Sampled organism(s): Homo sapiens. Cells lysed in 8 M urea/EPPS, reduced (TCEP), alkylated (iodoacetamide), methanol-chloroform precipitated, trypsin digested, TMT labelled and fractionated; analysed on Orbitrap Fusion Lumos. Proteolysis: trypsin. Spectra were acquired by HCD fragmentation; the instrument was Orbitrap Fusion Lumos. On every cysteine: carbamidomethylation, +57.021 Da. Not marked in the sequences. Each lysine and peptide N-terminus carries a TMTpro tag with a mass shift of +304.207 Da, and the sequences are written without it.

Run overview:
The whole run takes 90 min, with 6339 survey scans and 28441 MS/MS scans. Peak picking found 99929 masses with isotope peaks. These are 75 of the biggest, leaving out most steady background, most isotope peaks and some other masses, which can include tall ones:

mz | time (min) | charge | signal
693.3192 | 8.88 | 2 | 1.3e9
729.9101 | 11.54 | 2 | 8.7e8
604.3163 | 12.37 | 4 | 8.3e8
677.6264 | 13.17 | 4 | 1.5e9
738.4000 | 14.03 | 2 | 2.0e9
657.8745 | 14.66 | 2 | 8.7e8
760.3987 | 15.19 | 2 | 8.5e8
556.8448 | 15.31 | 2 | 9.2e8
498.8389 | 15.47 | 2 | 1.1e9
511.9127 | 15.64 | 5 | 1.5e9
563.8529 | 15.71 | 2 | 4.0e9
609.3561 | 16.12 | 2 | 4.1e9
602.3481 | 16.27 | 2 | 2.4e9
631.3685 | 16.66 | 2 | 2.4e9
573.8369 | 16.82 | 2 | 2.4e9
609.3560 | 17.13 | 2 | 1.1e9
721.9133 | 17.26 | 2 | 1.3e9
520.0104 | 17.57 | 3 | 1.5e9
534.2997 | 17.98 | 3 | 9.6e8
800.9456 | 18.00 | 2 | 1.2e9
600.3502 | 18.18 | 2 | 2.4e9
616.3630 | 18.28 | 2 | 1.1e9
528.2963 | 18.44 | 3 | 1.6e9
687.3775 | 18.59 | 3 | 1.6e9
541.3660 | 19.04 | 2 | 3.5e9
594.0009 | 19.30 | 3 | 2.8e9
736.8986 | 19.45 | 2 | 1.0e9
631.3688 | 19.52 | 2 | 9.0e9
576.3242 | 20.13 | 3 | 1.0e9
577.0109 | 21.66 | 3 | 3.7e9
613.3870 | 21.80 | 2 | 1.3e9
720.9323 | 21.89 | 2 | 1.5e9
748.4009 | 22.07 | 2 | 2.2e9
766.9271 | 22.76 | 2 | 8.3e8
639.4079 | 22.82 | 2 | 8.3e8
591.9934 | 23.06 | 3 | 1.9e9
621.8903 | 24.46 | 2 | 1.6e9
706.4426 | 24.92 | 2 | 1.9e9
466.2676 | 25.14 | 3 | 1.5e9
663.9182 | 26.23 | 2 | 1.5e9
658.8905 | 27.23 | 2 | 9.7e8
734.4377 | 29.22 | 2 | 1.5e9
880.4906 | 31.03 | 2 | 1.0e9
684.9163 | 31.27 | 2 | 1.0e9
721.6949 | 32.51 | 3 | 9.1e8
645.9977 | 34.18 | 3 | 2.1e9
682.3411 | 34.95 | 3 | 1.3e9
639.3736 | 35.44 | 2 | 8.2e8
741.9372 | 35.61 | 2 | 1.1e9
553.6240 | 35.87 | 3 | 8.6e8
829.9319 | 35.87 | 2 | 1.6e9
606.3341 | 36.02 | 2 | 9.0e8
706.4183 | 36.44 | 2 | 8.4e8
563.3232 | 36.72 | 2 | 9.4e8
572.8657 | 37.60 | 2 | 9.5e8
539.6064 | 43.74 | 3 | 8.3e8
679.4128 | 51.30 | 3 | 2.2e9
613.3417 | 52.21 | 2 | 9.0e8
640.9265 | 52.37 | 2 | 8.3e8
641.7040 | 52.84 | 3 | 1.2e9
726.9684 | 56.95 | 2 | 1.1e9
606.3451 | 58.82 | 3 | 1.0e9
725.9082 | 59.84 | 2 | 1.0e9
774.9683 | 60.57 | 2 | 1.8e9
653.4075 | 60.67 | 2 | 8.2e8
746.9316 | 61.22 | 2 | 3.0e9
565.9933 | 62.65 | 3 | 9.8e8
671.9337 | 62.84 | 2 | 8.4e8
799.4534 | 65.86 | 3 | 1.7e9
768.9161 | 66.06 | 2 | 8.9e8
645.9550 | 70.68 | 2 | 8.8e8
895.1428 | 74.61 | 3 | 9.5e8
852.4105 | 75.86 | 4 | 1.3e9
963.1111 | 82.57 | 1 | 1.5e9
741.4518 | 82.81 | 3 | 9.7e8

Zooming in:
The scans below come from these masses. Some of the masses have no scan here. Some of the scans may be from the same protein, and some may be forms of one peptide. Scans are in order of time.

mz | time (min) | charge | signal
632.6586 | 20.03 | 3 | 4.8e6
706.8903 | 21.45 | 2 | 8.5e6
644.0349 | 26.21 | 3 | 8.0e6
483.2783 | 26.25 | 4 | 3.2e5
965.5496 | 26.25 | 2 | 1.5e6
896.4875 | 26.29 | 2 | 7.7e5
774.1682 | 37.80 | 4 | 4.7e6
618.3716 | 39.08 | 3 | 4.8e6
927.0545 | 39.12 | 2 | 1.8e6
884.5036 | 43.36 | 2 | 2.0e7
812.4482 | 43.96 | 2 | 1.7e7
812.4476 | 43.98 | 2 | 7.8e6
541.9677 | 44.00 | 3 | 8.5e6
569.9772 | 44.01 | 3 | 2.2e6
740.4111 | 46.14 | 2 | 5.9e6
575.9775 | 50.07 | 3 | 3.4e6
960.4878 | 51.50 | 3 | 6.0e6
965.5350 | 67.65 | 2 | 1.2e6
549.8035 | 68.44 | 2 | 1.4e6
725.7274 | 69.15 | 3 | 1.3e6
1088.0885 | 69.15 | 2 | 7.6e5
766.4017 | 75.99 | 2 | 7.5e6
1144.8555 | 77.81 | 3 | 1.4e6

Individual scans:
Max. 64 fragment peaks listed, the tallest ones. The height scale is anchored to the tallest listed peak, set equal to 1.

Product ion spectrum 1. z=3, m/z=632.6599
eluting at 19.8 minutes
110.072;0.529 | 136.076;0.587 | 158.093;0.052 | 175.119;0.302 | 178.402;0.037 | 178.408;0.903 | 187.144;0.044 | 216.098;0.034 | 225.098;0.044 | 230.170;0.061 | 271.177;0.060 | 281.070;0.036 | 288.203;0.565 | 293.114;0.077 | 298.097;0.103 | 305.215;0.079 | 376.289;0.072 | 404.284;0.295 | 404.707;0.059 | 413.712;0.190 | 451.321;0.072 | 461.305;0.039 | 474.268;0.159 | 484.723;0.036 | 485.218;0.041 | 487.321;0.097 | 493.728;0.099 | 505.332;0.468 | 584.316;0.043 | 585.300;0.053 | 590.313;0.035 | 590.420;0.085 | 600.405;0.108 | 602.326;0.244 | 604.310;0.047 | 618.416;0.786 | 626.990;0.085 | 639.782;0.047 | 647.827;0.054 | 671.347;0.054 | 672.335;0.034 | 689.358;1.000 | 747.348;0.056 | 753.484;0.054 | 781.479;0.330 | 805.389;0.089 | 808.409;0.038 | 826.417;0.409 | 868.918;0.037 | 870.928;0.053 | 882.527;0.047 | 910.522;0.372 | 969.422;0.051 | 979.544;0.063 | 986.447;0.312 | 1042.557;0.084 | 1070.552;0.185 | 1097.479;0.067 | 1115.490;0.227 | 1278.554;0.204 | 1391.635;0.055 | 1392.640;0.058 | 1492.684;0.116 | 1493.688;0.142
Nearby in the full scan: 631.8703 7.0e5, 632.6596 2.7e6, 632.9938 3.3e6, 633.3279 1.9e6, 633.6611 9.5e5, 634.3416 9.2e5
Annotated peaks:
110.07 H immonium
136.08 Y immonium
158.09 y1-NH3+
175.12 y1+
216.10 int(SQ)
225.10 int(HS)
271.18 y2-NH3+
288.20 y2+
293.11 int(YE)
298.10 int(CH)
305.22 cleaved tag
376.29 a1+
404.28 b1+
404.71 y7-H2O++
413.71 y7++
474.27 y4+
484.72 y8-H2O++
485.22 y8-NH3++
487.32 b2-H2O+
493.73 y8++
505.33 b2+
584.32 y5-H2O+
585.30 y5-NH3+
590.42 a3+
600.41 b3-H2O+
602.33 y5+
604.31 b7++
618.42 b3+
626.99 precursor-NH3+++
639.78 y10++
647.83 b8++
671.35 y6-H2O+
672.34 y6-NH3+
689.36 y6+
753.48 a4+
781.48 b4+
808.41 y7-H2O+
826.42 y7+
882.53 a5+
910.52 b5+
969.42 y8-NH3+
986.45 y8+
1042.56 a6+
1070.55 b6+
1097.48 y9-H2O+
1115.49 y9+
1278.55 y10+
1391.64 y11+
1392.64 y11+ 13C
1492.68 y12+
1493.69 y12+ 13C
Peptide matches:
  VTLYECHSQGEIR, 99%

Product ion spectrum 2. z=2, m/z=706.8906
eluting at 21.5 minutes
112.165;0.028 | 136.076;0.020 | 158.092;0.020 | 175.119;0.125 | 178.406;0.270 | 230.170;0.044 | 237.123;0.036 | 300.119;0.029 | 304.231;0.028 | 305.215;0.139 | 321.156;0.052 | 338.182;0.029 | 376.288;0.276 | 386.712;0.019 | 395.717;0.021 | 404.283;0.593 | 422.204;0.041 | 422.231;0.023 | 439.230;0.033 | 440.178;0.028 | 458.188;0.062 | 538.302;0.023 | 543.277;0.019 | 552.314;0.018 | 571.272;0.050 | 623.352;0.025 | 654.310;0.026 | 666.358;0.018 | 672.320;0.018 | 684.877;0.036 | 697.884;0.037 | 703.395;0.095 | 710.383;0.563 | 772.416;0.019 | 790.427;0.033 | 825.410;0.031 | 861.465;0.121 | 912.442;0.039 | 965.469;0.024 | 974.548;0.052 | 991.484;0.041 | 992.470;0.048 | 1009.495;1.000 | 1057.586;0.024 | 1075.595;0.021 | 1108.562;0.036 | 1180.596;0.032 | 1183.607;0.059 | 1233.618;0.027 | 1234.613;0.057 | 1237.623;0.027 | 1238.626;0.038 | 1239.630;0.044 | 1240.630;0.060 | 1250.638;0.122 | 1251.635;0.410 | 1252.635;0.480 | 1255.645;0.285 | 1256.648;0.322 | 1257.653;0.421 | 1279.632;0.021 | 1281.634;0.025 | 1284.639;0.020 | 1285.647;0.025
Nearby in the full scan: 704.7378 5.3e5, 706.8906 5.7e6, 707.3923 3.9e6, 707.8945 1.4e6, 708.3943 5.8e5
Annotated peaks:
136.08 Y immonium
158.09 y1-NH3+
175.12 y1+
300.12 int(PSD)
305.22 cleaved tag
321.16 y2-NH3+
338.18 y2+
376.29 a1+
404.28 b1+
422.20 y3-NH3+
439.23 y3+
458.19 int(PSDSA)
552.31 y4+
571.27 int(PSDSAI)
623.35 y5+
697.88 precursor-H2O++
703.40 b4+
710.38 y6+
772.42 b5-H2O+
790.43 b5+
825.41 y7+
861.47 b6+
912.44 y8+
974.55 b7+
991.48 y9-H2O+
992.47 y9-NH3+
1009.50 y9+
1057.59 b8-H2O+
1075.60 b8+
Peptide matches:
  VPSDSAITYR, 99%

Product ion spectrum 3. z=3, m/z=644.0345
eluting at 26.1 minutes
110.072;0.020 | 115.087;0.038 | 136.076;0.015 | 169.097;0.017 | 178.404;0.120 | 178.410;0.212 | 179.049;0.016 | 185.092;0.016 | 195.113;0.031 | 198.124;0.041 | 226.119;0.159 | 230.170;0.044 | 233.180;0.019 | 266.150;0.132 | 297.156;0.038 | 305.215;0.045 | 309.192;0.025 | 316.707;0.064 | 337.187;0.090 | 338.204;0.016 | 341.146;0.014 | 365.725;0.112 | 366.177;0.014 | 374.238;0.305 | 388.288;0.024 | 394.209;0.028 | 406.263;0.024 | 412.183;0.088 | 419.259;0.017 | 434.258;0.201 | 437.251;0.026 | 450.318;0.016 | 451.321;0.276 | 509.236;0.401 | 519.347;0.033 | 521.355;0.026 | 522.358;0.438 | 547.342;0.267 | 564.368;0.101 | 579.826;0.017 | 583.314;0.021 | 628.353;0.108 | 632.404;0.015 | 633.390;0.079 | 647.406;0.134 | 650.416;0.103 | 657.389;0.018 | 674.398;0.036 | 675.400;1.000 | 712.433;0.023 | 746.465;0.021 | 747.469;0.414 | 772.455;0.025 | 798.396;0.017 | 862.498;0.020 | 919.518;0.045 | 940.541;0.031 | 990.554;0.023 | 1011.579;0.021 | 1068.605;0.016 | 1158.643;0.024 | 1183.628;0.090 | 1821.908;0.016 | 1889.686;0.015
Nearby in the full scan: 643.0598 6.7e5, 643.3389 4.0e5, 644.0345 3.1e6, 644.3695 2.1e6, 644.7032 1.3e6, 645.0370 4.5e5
Annotated peaks:
169.10 int(PA)
195.11 int(PP)
198.12 int(QP-CO)
226.12 int(QP)
266.15 int(PPA)
297.16 int(PQA)
305.22 cleaved tag
337.19 int(PPAA)
341.15 int(DPQ)
365.73 y4-NH3++
374.24 y4++
394.21 int(QPPA)
406.26 a1+
412.18 int(DPQA)
434.26 b1+
451.32 y1+
509.24 int(PPAAGD)
519.35 a2+
522.36 y2+
547.34 b2+
579.83 y9++
628.35 y10++
632.40 y3-H2O+
633.39 y3-NH3+
647.41 a3+
650.42 y3+
657.39 b3-H2O+
675.40 b3+
747.47 y4+
772.46 b4+
862.50 y5+
919.52 y6+
940.54 b6+
990.55 y7+
1011.58 b7+
1068.61 b8+
1158.64 y9+
1183.63 b9+
Peptide matches:
  ELQPPAAGDPQAK, 99%

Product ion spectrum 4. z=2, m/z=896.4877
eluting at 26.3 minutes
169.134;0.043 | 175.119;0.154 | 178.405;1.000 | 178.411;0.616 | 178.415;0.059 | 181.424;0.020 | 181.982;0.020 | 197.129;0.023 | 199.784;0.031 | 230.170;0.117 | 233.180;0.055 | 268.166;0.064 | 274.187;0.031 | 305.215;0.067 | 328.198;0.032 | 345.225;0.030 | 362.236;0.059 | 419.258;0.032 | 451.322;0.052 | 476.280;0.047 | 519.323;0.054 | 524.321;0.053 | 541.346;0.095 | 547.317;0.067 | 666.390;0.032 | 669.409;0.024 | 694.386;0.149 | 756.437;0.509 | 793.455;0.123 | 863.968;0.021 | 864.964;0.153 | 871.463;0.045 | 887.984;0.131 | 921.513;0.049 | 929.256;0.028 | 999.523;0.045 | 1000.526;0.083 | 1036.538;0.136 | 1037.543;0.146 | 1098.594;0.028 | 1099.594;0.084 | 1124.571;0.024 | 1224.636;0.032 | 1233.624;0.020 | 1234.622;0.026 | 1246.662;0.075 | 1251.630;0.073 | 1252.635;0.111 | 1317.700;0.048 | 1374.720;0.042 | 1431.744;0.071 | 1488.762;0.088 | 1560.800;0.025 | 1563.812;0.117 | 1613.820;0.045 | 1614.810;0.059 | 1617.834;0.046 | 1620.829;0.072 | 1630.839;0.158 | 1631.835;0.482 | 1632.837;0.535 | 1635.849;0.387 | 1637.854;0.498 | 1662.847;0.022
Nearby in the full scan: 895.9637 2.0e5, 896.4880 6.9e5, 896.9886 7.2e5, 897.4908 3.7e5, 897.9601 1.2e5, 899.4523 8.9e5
Annotated peaks:
175.12 y1+
268.17 int(PVA)
274.19 y2+
305.22 cleaved tag
328.20 y3-NH3+
345.23 y3+
362.24 b1+
419.26 b2+
476.28 b3+
519.32 a4+
524.32 y5-NH3+
541.35 y5+
547.32 b4+
666.39 a5+
669.41 y6+
694.39 b5+
756.44 y7+
793.46 b6+
871.46 y8+
921.51 b7+
999.52 y9+
1036.54 b8+
1037.54 b8+ 13C
1098.59 y10+
1233.62 b10-H2O+
1234.62 b10-H2O+ 13C
1251.63 b10+
1252.64 b10+ 13C
Peptide matches:
  GGGAFVQN[Deamidated]SQPVAVR, 99%

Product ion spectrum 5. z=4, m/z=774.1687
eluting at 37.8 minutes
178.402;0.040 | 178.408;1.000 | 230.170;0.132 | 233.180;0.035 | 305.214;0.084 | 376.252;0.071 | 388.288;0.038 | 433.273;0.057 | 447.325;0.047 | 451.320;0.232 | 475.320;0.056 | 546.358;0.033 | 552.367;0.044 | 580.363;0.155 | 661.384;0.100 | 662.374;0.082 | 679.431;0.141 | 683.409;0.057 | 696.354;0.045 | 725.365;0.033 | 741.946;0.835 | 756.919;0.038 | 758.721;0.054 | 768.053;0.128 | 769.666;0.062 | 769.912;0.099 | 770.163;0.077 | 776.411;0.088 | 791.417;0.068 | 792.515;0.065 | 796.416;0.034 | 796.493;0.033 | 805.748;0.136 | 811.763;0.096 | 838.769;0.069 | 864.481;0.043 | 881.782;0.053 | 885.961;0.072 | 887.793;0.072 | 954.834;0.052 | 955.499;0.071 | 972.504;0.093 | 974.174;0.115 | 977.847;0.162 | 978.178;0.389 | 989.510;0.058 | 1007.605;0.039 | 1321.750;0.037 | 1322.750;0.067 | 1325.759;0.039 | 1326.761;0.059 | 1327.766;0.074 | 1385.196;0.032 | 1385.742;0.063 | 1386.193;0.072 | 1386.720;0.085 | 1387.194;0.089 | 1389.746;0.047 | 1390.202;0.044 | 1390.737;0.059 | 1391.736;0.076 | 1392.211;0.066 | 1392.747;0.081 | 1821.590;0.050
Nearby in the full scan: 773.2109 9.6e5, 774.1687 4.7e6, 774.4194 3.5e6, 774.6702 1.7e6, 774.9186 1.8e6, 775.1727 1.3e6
Annotated peaks: no assignments
Peptide matches: no reliable match

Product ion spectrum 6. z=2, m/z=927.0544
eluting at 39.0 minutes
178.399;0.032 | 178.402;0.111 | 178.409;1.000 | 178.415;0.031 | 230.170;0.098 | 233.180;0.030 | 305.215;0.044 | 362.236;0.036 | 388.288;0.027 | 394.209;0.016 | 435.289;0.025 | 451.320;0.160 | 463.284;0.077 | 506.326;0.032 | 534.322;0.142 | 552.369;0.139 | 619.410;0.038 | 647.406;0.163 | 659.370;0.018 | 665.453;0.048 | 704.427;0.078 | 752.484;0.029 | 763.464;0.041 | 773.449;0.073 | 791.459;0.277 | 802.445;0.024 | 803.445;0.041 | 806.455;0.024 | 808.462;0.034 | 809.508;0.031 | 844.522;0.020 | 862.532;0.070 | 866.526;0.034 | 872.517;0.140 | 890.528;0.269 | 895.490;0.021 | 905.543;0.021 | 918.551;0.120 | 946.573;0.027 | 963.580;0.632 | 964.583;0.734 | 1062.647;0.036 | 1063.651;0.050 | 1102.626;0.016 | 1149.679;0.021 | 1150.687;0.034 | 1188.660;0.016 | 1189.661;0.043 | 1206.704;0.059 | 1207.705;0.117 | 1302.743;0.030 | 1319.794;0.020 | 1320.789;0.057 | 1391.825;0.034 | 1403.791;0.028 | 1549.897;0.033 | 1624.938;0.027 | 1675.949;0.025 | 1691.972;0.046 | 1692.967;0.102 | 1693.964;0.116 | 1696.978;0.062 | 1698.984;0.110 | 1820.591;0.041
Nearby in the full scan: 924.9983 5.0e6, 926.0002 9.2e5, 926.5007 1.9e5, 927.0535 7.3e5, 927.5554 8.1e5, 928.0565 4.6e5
Annotated peaks:
305.22 cleaved tag
362.24 b1+
435.29 a2+
451.32 y1+
463.28 b2+
506.33 a3+
534.32 b3+
552.37 y2+
619.41 a4+
647.41 b4+
665.45 y3+
704.43 b5+
752.48 y4+
763.46 a6+
773.45 b6-H2O+
791.46 b6+
809.51 y5+
862.53 a7+
866.53 y6+
872.52 b7-H2O+
890.53 b7+
963.58 y7+
964.58 y7+ 13C
1062.65 y8+
1149.68 y9+
1188.66 b11+
1206.70 y10+
1319.79 y11+
Peptide matches:
  GTALGSVPGGSITK, 99%

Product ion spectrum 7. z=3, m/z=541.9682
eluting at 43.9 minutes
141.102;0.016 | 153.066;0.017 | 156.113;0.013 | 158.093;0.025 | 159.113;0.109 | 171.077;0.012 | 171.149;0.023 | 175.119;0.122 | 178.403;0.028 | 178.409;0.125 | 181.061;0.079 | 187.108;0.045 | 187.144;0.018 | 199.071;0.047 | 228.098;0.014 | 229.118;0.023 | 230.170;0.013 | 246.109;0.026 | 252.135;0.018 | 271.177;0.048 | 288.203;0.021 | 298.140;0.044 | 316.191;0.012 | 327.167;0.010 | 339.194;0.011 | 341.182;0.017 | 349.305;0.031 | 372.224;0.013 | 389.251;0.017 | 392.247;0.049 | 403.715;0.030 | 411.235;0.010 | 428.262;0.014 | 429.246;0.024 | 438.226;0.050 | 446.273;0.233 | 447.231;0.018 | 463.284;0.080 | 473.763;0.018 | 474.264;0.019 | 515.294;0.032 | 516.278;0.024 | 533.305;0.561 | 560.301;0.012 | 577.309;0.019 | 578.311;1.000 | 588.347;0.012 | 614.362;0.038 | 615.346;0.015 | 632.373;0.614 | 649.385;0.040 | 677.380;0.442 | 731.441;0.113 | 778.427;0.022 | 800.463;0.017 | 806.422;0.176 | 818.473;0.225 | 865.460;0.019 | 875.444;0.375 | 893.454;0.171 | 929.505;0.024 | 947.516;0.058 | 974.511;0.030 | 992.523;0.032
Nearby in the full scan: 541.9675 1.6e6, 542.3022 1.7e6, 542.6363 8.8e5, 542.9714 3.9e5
Annotated peaks:
158.09 y1-NH3+
159.11 int(SV-CO)
175.12 y1+
187.11 int(SV)
228.10 int(SGT-H2O)
229.12 int(VE)
246.11 int(SGT)
271.18 y2-NH3+
288.20 y2+
372.22 y3-NH3+
389.25 y3+
392.25 b1+
428.26 y4-H2O+
429.25 y4-NH3+
446.27 y4+
463.28 b2+
474.26 y9++
515.29 y5-H2O+
516.28 y5-NH3+
533.31 y5+
560.30 b3-H2O+
578.31 b3+
614.36 y6-H2O+
615.35 y6-NH3+
632.37 y6+
649.39 a4+
677.38 b4+
731.44 y7+
778.43 a5+
800.46 y8-H2O+
806.42 b5+
818.47 y8+
865.46 a6+
875.44 b6-H2O+
893.45 b6+
929.51 y9-H2O+
947.52 y9+
974.51 b7-H2O+
992.52 b7+
Peptide matches:
  SADVESVVSGTLR, 99%

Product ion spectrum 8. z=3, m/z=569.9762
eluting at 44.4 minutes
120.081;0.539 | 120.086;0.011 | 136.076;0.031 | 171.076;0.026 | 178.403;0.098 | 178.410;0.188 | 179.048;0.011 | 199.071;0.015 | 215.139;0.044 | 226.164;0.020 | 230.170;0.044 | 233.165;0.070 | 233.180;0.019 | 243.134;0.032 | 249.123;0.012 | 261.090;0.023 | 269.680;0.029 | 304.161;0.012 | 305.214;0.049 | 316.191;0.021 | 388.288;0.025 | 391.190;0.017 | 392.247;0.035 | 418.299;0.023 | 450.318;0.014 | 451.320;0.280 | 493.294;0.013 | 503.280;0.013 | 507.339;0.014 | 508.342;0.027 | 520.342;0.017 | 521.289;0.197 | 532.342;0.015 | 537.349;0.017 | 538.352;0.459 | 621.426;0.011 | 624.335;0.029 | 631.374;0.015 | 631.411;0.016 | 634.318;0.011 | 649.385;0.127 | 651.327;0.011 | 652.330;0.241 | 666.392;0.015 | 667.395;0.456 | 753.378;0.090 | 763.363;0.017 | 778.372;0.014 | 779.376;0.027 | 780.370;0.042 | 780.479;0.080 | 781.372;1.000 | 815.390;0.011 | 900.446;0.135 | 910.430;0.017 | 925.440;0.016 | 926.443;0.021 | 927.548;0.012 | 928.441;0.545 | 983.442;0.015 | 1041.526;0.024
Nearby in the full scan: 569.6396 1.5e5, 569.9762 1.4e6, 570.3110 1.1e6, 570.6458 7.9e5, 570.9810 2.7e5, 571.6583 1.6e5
Annotated peaks:
120.08 F immonium
215.14 int(IE-CO)
226.16 y1++
243.13 int(IE)
261.09 int(EM)
269.68 y2++
305.21 cleaved tag
392.25 b1+
451.32 y1+
493.29 a2+
503.28 b2-H2O+
520.34 y2-H2O+
521.29 b2+
538.35 y2+
624.34 a3+
634.32 b3-H2O+
649.39 y3-H2O+
652.33 b3+
667.40 y3+
753.38 a4+
763.36 b4-H2O+
780.48 y4+
781.37 b4+
900.45 a5+
910.43 b5-H2O+
927.55 y5+
928.44 b5+
1041.53 b6+
Peptide matches:
  SEMEFIESK, 99%

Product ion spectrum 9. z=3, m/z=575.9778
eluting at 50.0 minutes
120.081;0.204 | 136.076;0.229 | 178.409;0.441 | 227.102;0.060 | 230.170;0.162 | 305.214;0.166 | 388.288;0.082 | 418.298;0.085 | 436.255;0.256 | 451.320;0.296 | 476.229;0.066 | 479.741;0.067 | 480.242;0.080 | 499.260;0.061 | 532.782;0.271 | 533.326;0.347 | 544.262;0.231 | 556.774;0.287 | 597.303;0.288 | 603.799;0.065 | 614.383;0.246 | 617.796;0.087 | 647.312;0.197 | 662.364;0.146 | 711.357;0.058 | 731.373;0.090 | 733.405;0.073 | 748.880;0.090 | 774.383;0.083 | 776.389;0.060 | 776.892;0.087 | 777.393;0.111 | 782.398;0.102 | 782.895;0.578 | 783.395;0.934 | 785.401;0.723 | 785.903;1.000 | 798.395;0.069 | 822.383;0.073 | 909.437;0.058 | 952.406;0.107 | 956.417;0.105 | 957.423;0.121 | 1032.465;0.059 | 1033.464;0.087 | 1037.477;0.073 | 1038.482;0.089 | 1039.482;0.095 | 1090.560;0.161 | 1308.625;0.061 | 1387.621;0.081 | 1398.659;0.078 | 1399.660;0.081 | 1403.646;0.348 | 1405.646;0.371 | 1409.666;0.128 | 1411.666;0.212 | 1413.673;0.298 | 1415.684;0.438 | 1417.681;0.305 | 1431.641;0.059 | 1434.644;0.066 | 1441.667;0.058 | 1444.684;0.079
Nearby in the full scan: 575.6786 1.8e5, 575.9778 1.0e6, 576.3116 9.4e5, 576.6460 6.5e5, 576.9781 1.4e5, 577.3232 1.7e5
Annotated peaks:
136.08 Y immonium
305.21 cleaved tag
418.30 b1+
451.32 y1+
532.78 y6++
533.33 b2+
597.30 y7++
614.38 y2+
662.36 b3+
733.41 b4+
1308.63 y8+
Peptide matches:
  LDEALEDYK plus a sodium ion in place of a proton (+21.982 Da), site not determined, 90%

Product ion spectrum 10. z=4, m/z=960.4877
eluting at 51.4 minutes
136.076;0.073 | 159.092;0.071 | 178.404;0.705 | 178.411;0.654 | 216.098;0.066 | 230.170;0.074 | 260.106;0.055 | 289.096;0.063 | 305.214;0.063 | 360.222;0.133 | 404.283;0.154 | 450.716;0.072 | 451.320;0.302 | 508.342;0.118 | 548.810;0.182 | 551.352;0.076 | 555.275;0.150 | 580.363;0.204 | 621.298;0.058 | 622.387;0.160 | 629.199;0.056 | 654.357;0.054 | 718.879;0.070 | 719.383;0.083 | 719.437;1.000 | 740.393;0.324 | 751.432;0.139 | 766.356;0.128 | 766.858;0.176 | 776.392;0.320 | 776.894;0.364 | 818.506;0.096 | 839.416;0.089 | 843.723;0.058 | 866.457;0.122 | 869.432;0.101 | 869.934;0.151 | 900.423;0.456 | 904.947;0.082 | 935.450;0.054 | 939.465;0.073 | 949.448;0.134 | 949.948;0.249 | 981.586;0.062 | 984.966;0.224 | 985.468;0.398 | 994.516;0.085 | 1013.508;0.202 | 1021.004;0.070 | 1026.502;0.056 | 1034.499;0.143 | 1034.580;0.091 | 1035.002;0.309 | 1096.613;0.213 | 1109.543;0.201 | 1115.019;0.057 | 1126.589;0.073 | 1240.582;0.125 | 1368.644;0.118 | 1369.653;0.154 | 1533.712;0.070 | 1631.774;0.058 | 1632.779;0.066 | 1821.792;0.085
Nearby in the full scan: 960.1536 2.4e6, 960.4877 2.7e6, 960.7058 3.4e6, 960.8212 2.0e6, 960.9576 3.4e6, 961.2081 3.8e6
Annotated peaks: no assignments
Peptide matches: no confident match

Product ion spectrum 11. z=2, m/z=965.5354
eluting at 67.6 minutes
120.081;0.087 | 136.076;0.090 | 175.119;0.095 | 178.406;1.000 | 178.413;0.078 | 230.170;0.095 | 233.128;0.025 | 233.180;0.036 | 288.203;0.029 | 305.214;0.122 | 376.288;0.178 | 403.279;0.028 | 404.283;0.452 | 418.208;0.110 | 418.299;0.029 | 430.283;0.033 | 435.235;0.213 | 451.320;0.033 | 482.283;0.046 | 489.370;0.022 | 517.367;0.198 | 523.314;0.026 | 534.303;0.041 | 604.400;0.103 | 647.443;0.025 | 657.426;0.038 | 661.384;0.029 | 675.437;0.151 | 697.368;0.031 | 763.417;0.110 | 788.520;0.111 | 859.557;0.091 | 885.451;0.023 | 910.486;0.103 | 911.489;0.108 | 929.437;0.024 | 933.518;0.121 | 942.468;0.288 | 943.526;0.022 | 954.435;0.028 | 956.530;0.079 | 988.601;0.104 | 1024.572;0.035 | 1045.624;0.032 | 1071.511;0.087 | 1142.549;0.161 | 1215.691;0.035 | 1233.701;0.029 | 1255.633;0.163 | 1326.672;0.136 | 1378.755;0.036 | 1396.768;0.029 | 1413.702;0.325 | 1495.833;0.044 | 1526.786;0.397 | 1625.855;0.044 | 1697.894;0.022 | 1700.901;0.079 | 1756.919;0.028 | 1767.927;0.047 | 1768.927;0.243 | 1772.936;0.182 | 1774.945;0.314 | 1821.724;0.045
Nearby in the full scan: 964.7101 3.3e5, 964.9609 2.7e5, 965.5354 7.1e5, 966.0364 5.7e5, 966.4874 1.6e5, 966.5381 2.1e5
Annotated peaks:
136.08 Y immonium
175.12 y1+
305.21 cleaved tag
376.29 a1+
404.28 b1+
418.21 y3-NH3+
435.24 y3+
489.37 a2+
517.37 b2+
534.30 y4+
604.40 b3+
647.44 a4+
657.43 b4-H2O+
675.44 b4+
697.37 y5+
788.52 b5+
859.56 b6+
885.45 y7+
942.47 y8+
956.53 precursor-H2O++
988.60 b7+
1045.62 b8+
1071.51 y9+
1142.55 y10+
1215.69 b10-H2O+
1233.70 b10+
1255.63 y11+
1326.67 y12+
1378.76 b11-H2O+
1396.77 b11+
1413.70 y13+
1495.83 b12+
1526.79 y14+
Peptide matches:
  VISALAEGSTYVPYR, 99%

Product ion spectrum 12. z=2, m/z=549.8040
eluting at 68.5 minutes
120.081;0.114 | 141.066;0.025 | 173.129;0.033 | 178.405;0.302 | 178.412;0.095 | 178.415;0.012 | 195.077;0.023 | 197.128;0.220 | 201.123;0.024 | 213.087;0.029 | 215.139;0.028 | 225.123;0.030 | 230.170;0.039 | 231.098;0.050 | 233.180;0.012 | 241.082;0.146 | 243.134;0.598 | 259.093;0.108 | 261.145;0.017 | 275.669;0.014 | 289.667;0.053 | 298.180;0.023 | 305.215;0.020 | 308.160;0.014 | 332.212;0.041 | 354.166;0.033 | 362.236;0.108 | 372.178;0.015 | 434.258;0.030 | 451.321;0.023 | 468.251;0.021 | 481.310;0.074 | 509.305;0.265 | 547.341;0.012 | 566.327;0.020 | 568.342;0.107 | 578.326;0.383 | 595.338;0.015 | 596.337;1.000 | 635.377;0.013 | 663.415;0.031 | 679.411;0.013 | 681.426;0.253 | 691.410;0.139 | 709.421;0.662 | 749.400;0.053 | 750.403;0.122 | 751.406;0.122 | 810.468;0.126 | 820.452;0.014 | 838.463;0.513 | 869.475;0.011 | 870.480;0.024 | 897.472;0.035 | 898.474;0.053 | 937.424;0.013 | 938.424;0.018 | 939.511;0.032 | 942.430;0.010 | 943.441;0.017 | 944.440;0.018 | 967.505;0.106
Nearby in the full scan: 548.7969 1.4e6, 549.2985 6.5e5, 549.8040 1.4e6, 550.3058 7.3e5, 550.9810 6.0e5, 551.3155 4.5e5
Annotated peaks:
120.08 F immonium
173.13 int(SL-CO)
201.12 int(SL)
231.10 int(EE-CO)
241.08 int(EE-H2O)
243.13 y2-H2O+
259.09 int(EE)
261.15 y2+
305.22 cleaved tag
362.24 b1+
372.18 y3-H2O+
481.31 a2+
509.31 b2+
568.34 a3+
578.33 b3-H2O+
596.34 b3+
681.43 a4+
691.41 b4-H2O+
709.42 b4+
810.47 a5+
820.45 b5-H2O+
838.46 b5+
939.51 a6+
967.51 b6+
Peptide matches:
  GFSLEEL, 90%
  GFSIEEL, 10%
The I/L forms fit the peaks equally well.

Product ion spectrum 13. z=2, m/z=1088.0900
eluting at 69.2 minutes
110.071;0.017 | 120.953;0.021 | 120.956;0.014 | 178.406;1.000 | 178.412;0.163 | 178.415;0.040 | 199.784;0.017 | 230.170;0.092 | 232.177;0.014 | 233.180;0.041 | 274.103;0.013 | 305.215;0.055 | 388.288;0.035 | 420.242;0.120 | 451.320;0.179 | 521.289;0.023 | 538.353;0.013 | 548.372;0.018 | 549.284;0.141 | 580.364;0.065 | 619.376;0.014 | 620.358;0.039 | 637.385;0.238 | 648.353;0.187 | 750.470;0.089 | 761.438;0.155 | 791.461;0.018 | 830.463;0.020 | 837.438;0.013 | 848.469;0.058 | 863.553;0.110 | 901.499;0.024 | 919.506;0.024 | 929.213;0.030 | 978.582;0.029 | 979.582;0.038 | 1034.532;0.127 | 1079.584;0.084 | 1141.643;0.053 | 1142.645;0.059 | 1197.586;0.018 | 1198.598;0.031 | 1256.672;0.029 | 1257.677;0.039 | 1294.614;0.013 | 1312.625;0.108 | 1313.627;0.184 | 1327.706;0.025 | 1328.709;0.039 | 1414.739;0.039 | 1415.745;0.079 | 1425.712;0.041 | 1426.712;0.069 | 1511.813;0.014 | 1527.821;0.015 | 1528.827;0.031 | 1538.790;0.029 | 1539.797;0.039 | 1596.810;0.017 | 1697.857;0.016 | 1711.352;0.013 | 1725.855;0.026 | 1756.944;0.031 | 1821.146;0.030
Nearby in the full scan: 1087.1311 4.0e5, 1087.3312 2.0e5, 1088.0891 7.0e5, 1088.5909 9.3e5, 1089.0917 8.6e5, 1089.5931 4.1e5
Annotated peaks:
274.10 int(SAD)
305.22 cleaved tag
420.24 b1+
451.32 y1+
521.29 a2+
549.28 b2+
580.36 y2+
619.38 y3-H2O+
620.36 a3+
637.39 y3+
648.35 b3+
750.47 y4+
761.44 b4+
830.46 b5-H2O+
848.47 b5+
863.55 y5+
901.50 b6-H2O+
919.51 b6+
978.58 y6+
1034.53 b7+
1079.58 precursor-NH3++
1141.64 y7+
1142.65 y7+ 13C
1197.59 b8+
1256.67 y8+
1257.68 y8+ 13C
1294.61 b9-H2O+
1312.63 b9+
1327.71 y9+
1328.71 y9+ 13C
1414.74 y10+
1425.71 b10+
1426.71 b10+ 13C
1527.82 y11+
1538.79 b11+
1539.80 b11+ 13C
Peptide matches:
  DEVLSADYDLLGEK, 99%

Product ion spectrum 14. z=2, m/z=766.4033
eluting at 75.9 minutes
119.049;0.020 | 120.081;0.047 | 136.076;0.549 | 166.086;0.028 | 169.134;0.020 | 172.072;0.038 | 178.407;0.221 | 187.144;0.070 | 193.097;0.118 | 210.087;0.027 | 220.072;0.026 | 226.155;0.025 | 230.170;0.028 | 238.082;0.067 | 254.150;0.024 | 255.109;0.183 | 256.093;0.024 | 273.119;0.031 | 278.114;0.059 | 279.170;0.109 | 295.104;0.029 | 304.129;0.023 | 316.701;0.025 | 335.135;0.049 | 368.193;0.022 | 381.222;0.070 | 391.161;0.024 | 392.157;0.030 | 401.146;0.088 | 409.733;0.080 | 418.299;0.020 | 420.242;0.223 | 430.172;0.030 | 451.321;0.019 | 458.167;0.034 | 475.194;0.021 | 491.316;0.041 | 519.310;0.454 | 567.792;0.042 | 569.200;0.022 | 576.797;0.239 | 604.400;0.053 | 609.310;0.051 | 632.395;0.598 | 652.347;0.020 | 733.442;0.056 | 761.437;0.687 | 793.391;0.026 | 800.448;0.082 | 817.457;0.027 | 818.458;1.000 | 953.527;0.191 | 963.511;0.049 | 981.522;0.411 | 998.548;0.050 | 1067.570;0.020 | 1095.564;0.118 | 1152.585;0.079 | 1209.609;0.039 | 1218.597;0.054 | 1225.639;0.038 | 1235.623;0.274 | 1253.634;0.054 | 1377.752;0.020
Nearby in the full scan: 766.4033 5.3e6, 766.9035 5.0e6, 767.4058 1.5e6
Annotated peaks:
120.08 F immonium
136.08 Y immonium
166.09 y1+
172.07 int(NG)
255.11 int(NGT-H2O)
273.12 int(NGT)
278.11 int(YN)
279.17 y2+
335.14 int(GYN)
392.16 int(GYNG)
420.24 b1+
491.32 a2+
519.31 b2+
604.40 a3+
632.40 b3+
733.44 a4+
761.44 b4+
800.45 b5-H2O+
818.46 b5+
953.53 a6+
963.51 b6-H2O+
981.52 b6+
1067.57 a7+
1095.56 b7+
1152.59 b8+
1225.64 a9+
1235.62 b9-H2O+
1253.63 b9+
Peptide matches:
  DVLEGYNGTIF, 99%

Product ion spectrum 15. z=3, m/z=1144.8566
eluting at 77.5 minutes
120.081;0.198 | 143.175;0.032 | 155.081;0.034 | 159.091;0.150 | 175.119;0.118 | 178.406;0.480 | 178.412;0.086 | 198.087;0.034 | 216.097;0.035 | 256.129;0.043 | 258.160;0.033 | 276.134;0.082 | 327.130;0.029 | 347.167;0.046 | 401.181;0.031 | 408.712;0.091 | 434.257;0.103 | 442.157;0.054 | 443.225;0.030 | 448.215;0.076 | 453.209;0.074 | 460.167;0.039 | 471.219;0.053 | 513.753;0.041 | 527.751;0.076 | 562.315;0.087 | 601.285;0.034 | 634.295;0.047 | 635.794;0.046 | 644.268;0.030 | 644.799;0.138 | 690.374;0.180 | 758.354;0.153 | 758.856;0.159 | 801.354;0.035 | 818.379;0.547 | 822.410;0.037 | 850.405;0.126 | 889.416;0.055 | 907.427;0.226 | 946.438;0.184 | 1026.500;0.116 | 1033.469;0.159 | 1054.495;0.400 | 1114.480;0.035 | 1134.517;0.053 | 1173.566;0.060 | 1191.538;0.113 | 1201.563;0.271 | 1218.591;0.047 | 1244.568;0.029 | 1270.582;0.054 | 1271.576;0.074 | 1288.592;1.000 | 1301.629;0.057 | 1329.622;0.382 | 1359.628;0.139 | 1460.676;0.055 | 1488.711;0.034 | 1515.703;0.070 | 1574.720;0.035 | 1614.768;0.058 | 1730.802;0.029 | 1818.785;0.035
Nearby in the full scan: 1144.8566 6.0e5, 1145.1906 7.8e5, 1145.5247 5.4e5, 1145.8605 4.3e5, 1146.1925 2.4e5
Annotated peaks:
120.08 F immonium
155.08 int(PG)
159.09 W immonium
175.12 y1+
216.10 y4-NH3++
256.13 int(PGT)
276.13 int(FQ)
347.17 y3+
401.18 y7-NH3++
434.26 b1+
448.22 y4+
460.17 int(DENT)
471.22 int(PGTSGA)
562.32 b2+
634.30 y5+
635.79 y13-H2O++
644.27 int(PSWTGD)
644.80 y13++
690.37 b3+
801.35 y7-NH3+
818.38 y7+
822.41 a4+
850.41 b4+
889.42 y8+
907.43 b5+
946.44 y9+
1026.50 a6+
1033.47 y10+
1054.50 b6+
1134.52 y11+
1173.57 a7+
1191.54 y12+
1201.56 b7+
1270.58 y13-H2O+
1271.58 y13-H2O+ 13C
1288.59 y13+
1301.63 a8+
1329.62 b8+
1359.63 y14+
1460.68 y15+
1515.70 b9+
1574.72 y16+
1614.77 b10+
1818.79 y18+
Peptide matches:
  EQQCGFFQWVDENTAPGTSGAPSWTGDR, 99%

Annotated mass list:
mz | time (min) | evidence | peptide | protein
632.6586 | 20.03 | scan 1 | VTLYECHSQGEIR | EED
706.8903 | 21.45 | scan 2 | VPSDSAITYR | NCOR2
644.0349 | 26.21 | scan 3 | ELQPPAAGDPQAK | TBC1D9B
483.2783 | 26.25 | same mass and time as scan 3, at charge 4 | ELQPPAAGDPQAK | TBC1D9B
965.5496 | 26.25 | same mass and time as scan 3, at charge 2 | ELQPPAAGDPQAK | TBC1D9B
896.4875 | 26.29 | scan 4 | GGGAFVQN[Deamidated]SQPVAVR | KIF5B
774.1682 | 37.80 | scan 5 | unlabelled | -
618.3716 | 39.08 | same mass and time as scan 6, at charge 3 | GTALGSVPGGSITK | NCOR2
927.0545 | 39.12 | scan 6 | GTALGSVPGGSITK | NCOR2
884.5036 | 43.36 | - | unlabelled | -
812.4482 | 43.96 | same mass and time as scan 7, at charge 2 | SADVESVVSGTLR | ALDH4A1
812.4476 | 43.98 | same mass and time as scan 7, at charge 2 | SADVESVVSGTLR | ALDH4A1
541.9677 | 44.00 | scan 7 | SADVESVVSGTLR | ALDH4A1
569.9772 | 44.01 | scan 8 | SEMEFIESK | NCOR2
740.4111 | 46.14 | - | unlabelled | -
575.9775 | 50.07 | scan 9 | LDEALEDYK plus a sodium ion in place of a proton (+21.982 Da), site not determined | TTC1
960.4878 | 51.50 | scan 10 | unlabelled | -
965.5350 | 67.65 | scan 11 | VISALAEGSTYVPYR | KIF5B
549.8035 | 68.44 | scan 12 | GFSLEEL | TBC1D9B (or a close relative)
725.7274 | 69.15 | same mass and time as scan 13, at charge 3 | DEVLSADYDLLGEK | EED
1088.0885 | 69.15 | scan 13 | DEVLSADYDLLGEK | EED
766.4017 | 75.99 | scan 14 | DVLEGYNGTIF | KIF5B (or a close relative)
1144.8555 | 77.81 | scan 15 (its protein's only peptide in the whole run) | EQQCGFFQWVDENTAPGTSGAPSWTGDR | TOP3A (rests on one peptide)

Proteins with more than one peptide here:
- Scans 1 and 13: 2 peptides of Polycomb protein EED (EED, O75530). These scans cover residues 121-133 and 237-250 of its 441 residues.
- Scans 2, 6 and 8: 3 peptides of Nuclear receptor corepressor 2 (NCOR2, Q9Y618). These scans cover residues 98-106, 1197-1210 and 1217-1226 of its 2514 residues.
- Scans 3 and 12: 2 peptides of TBC1 domain family member 9B (TBC1D9B, Q66K14). These scans cover residues 814-820 and 1098-1110 of its 1250 residues. 1 of the peptides could also come from a close relative.
- Scans 4, 11 and 14: 3 peptides of Kinesin-1 heavy chain (KIF5B, P33176). These scans cover residues 72-82, 264-278 and 942-956 of its 963 residues. 1 of the peptides could also come from a close relative.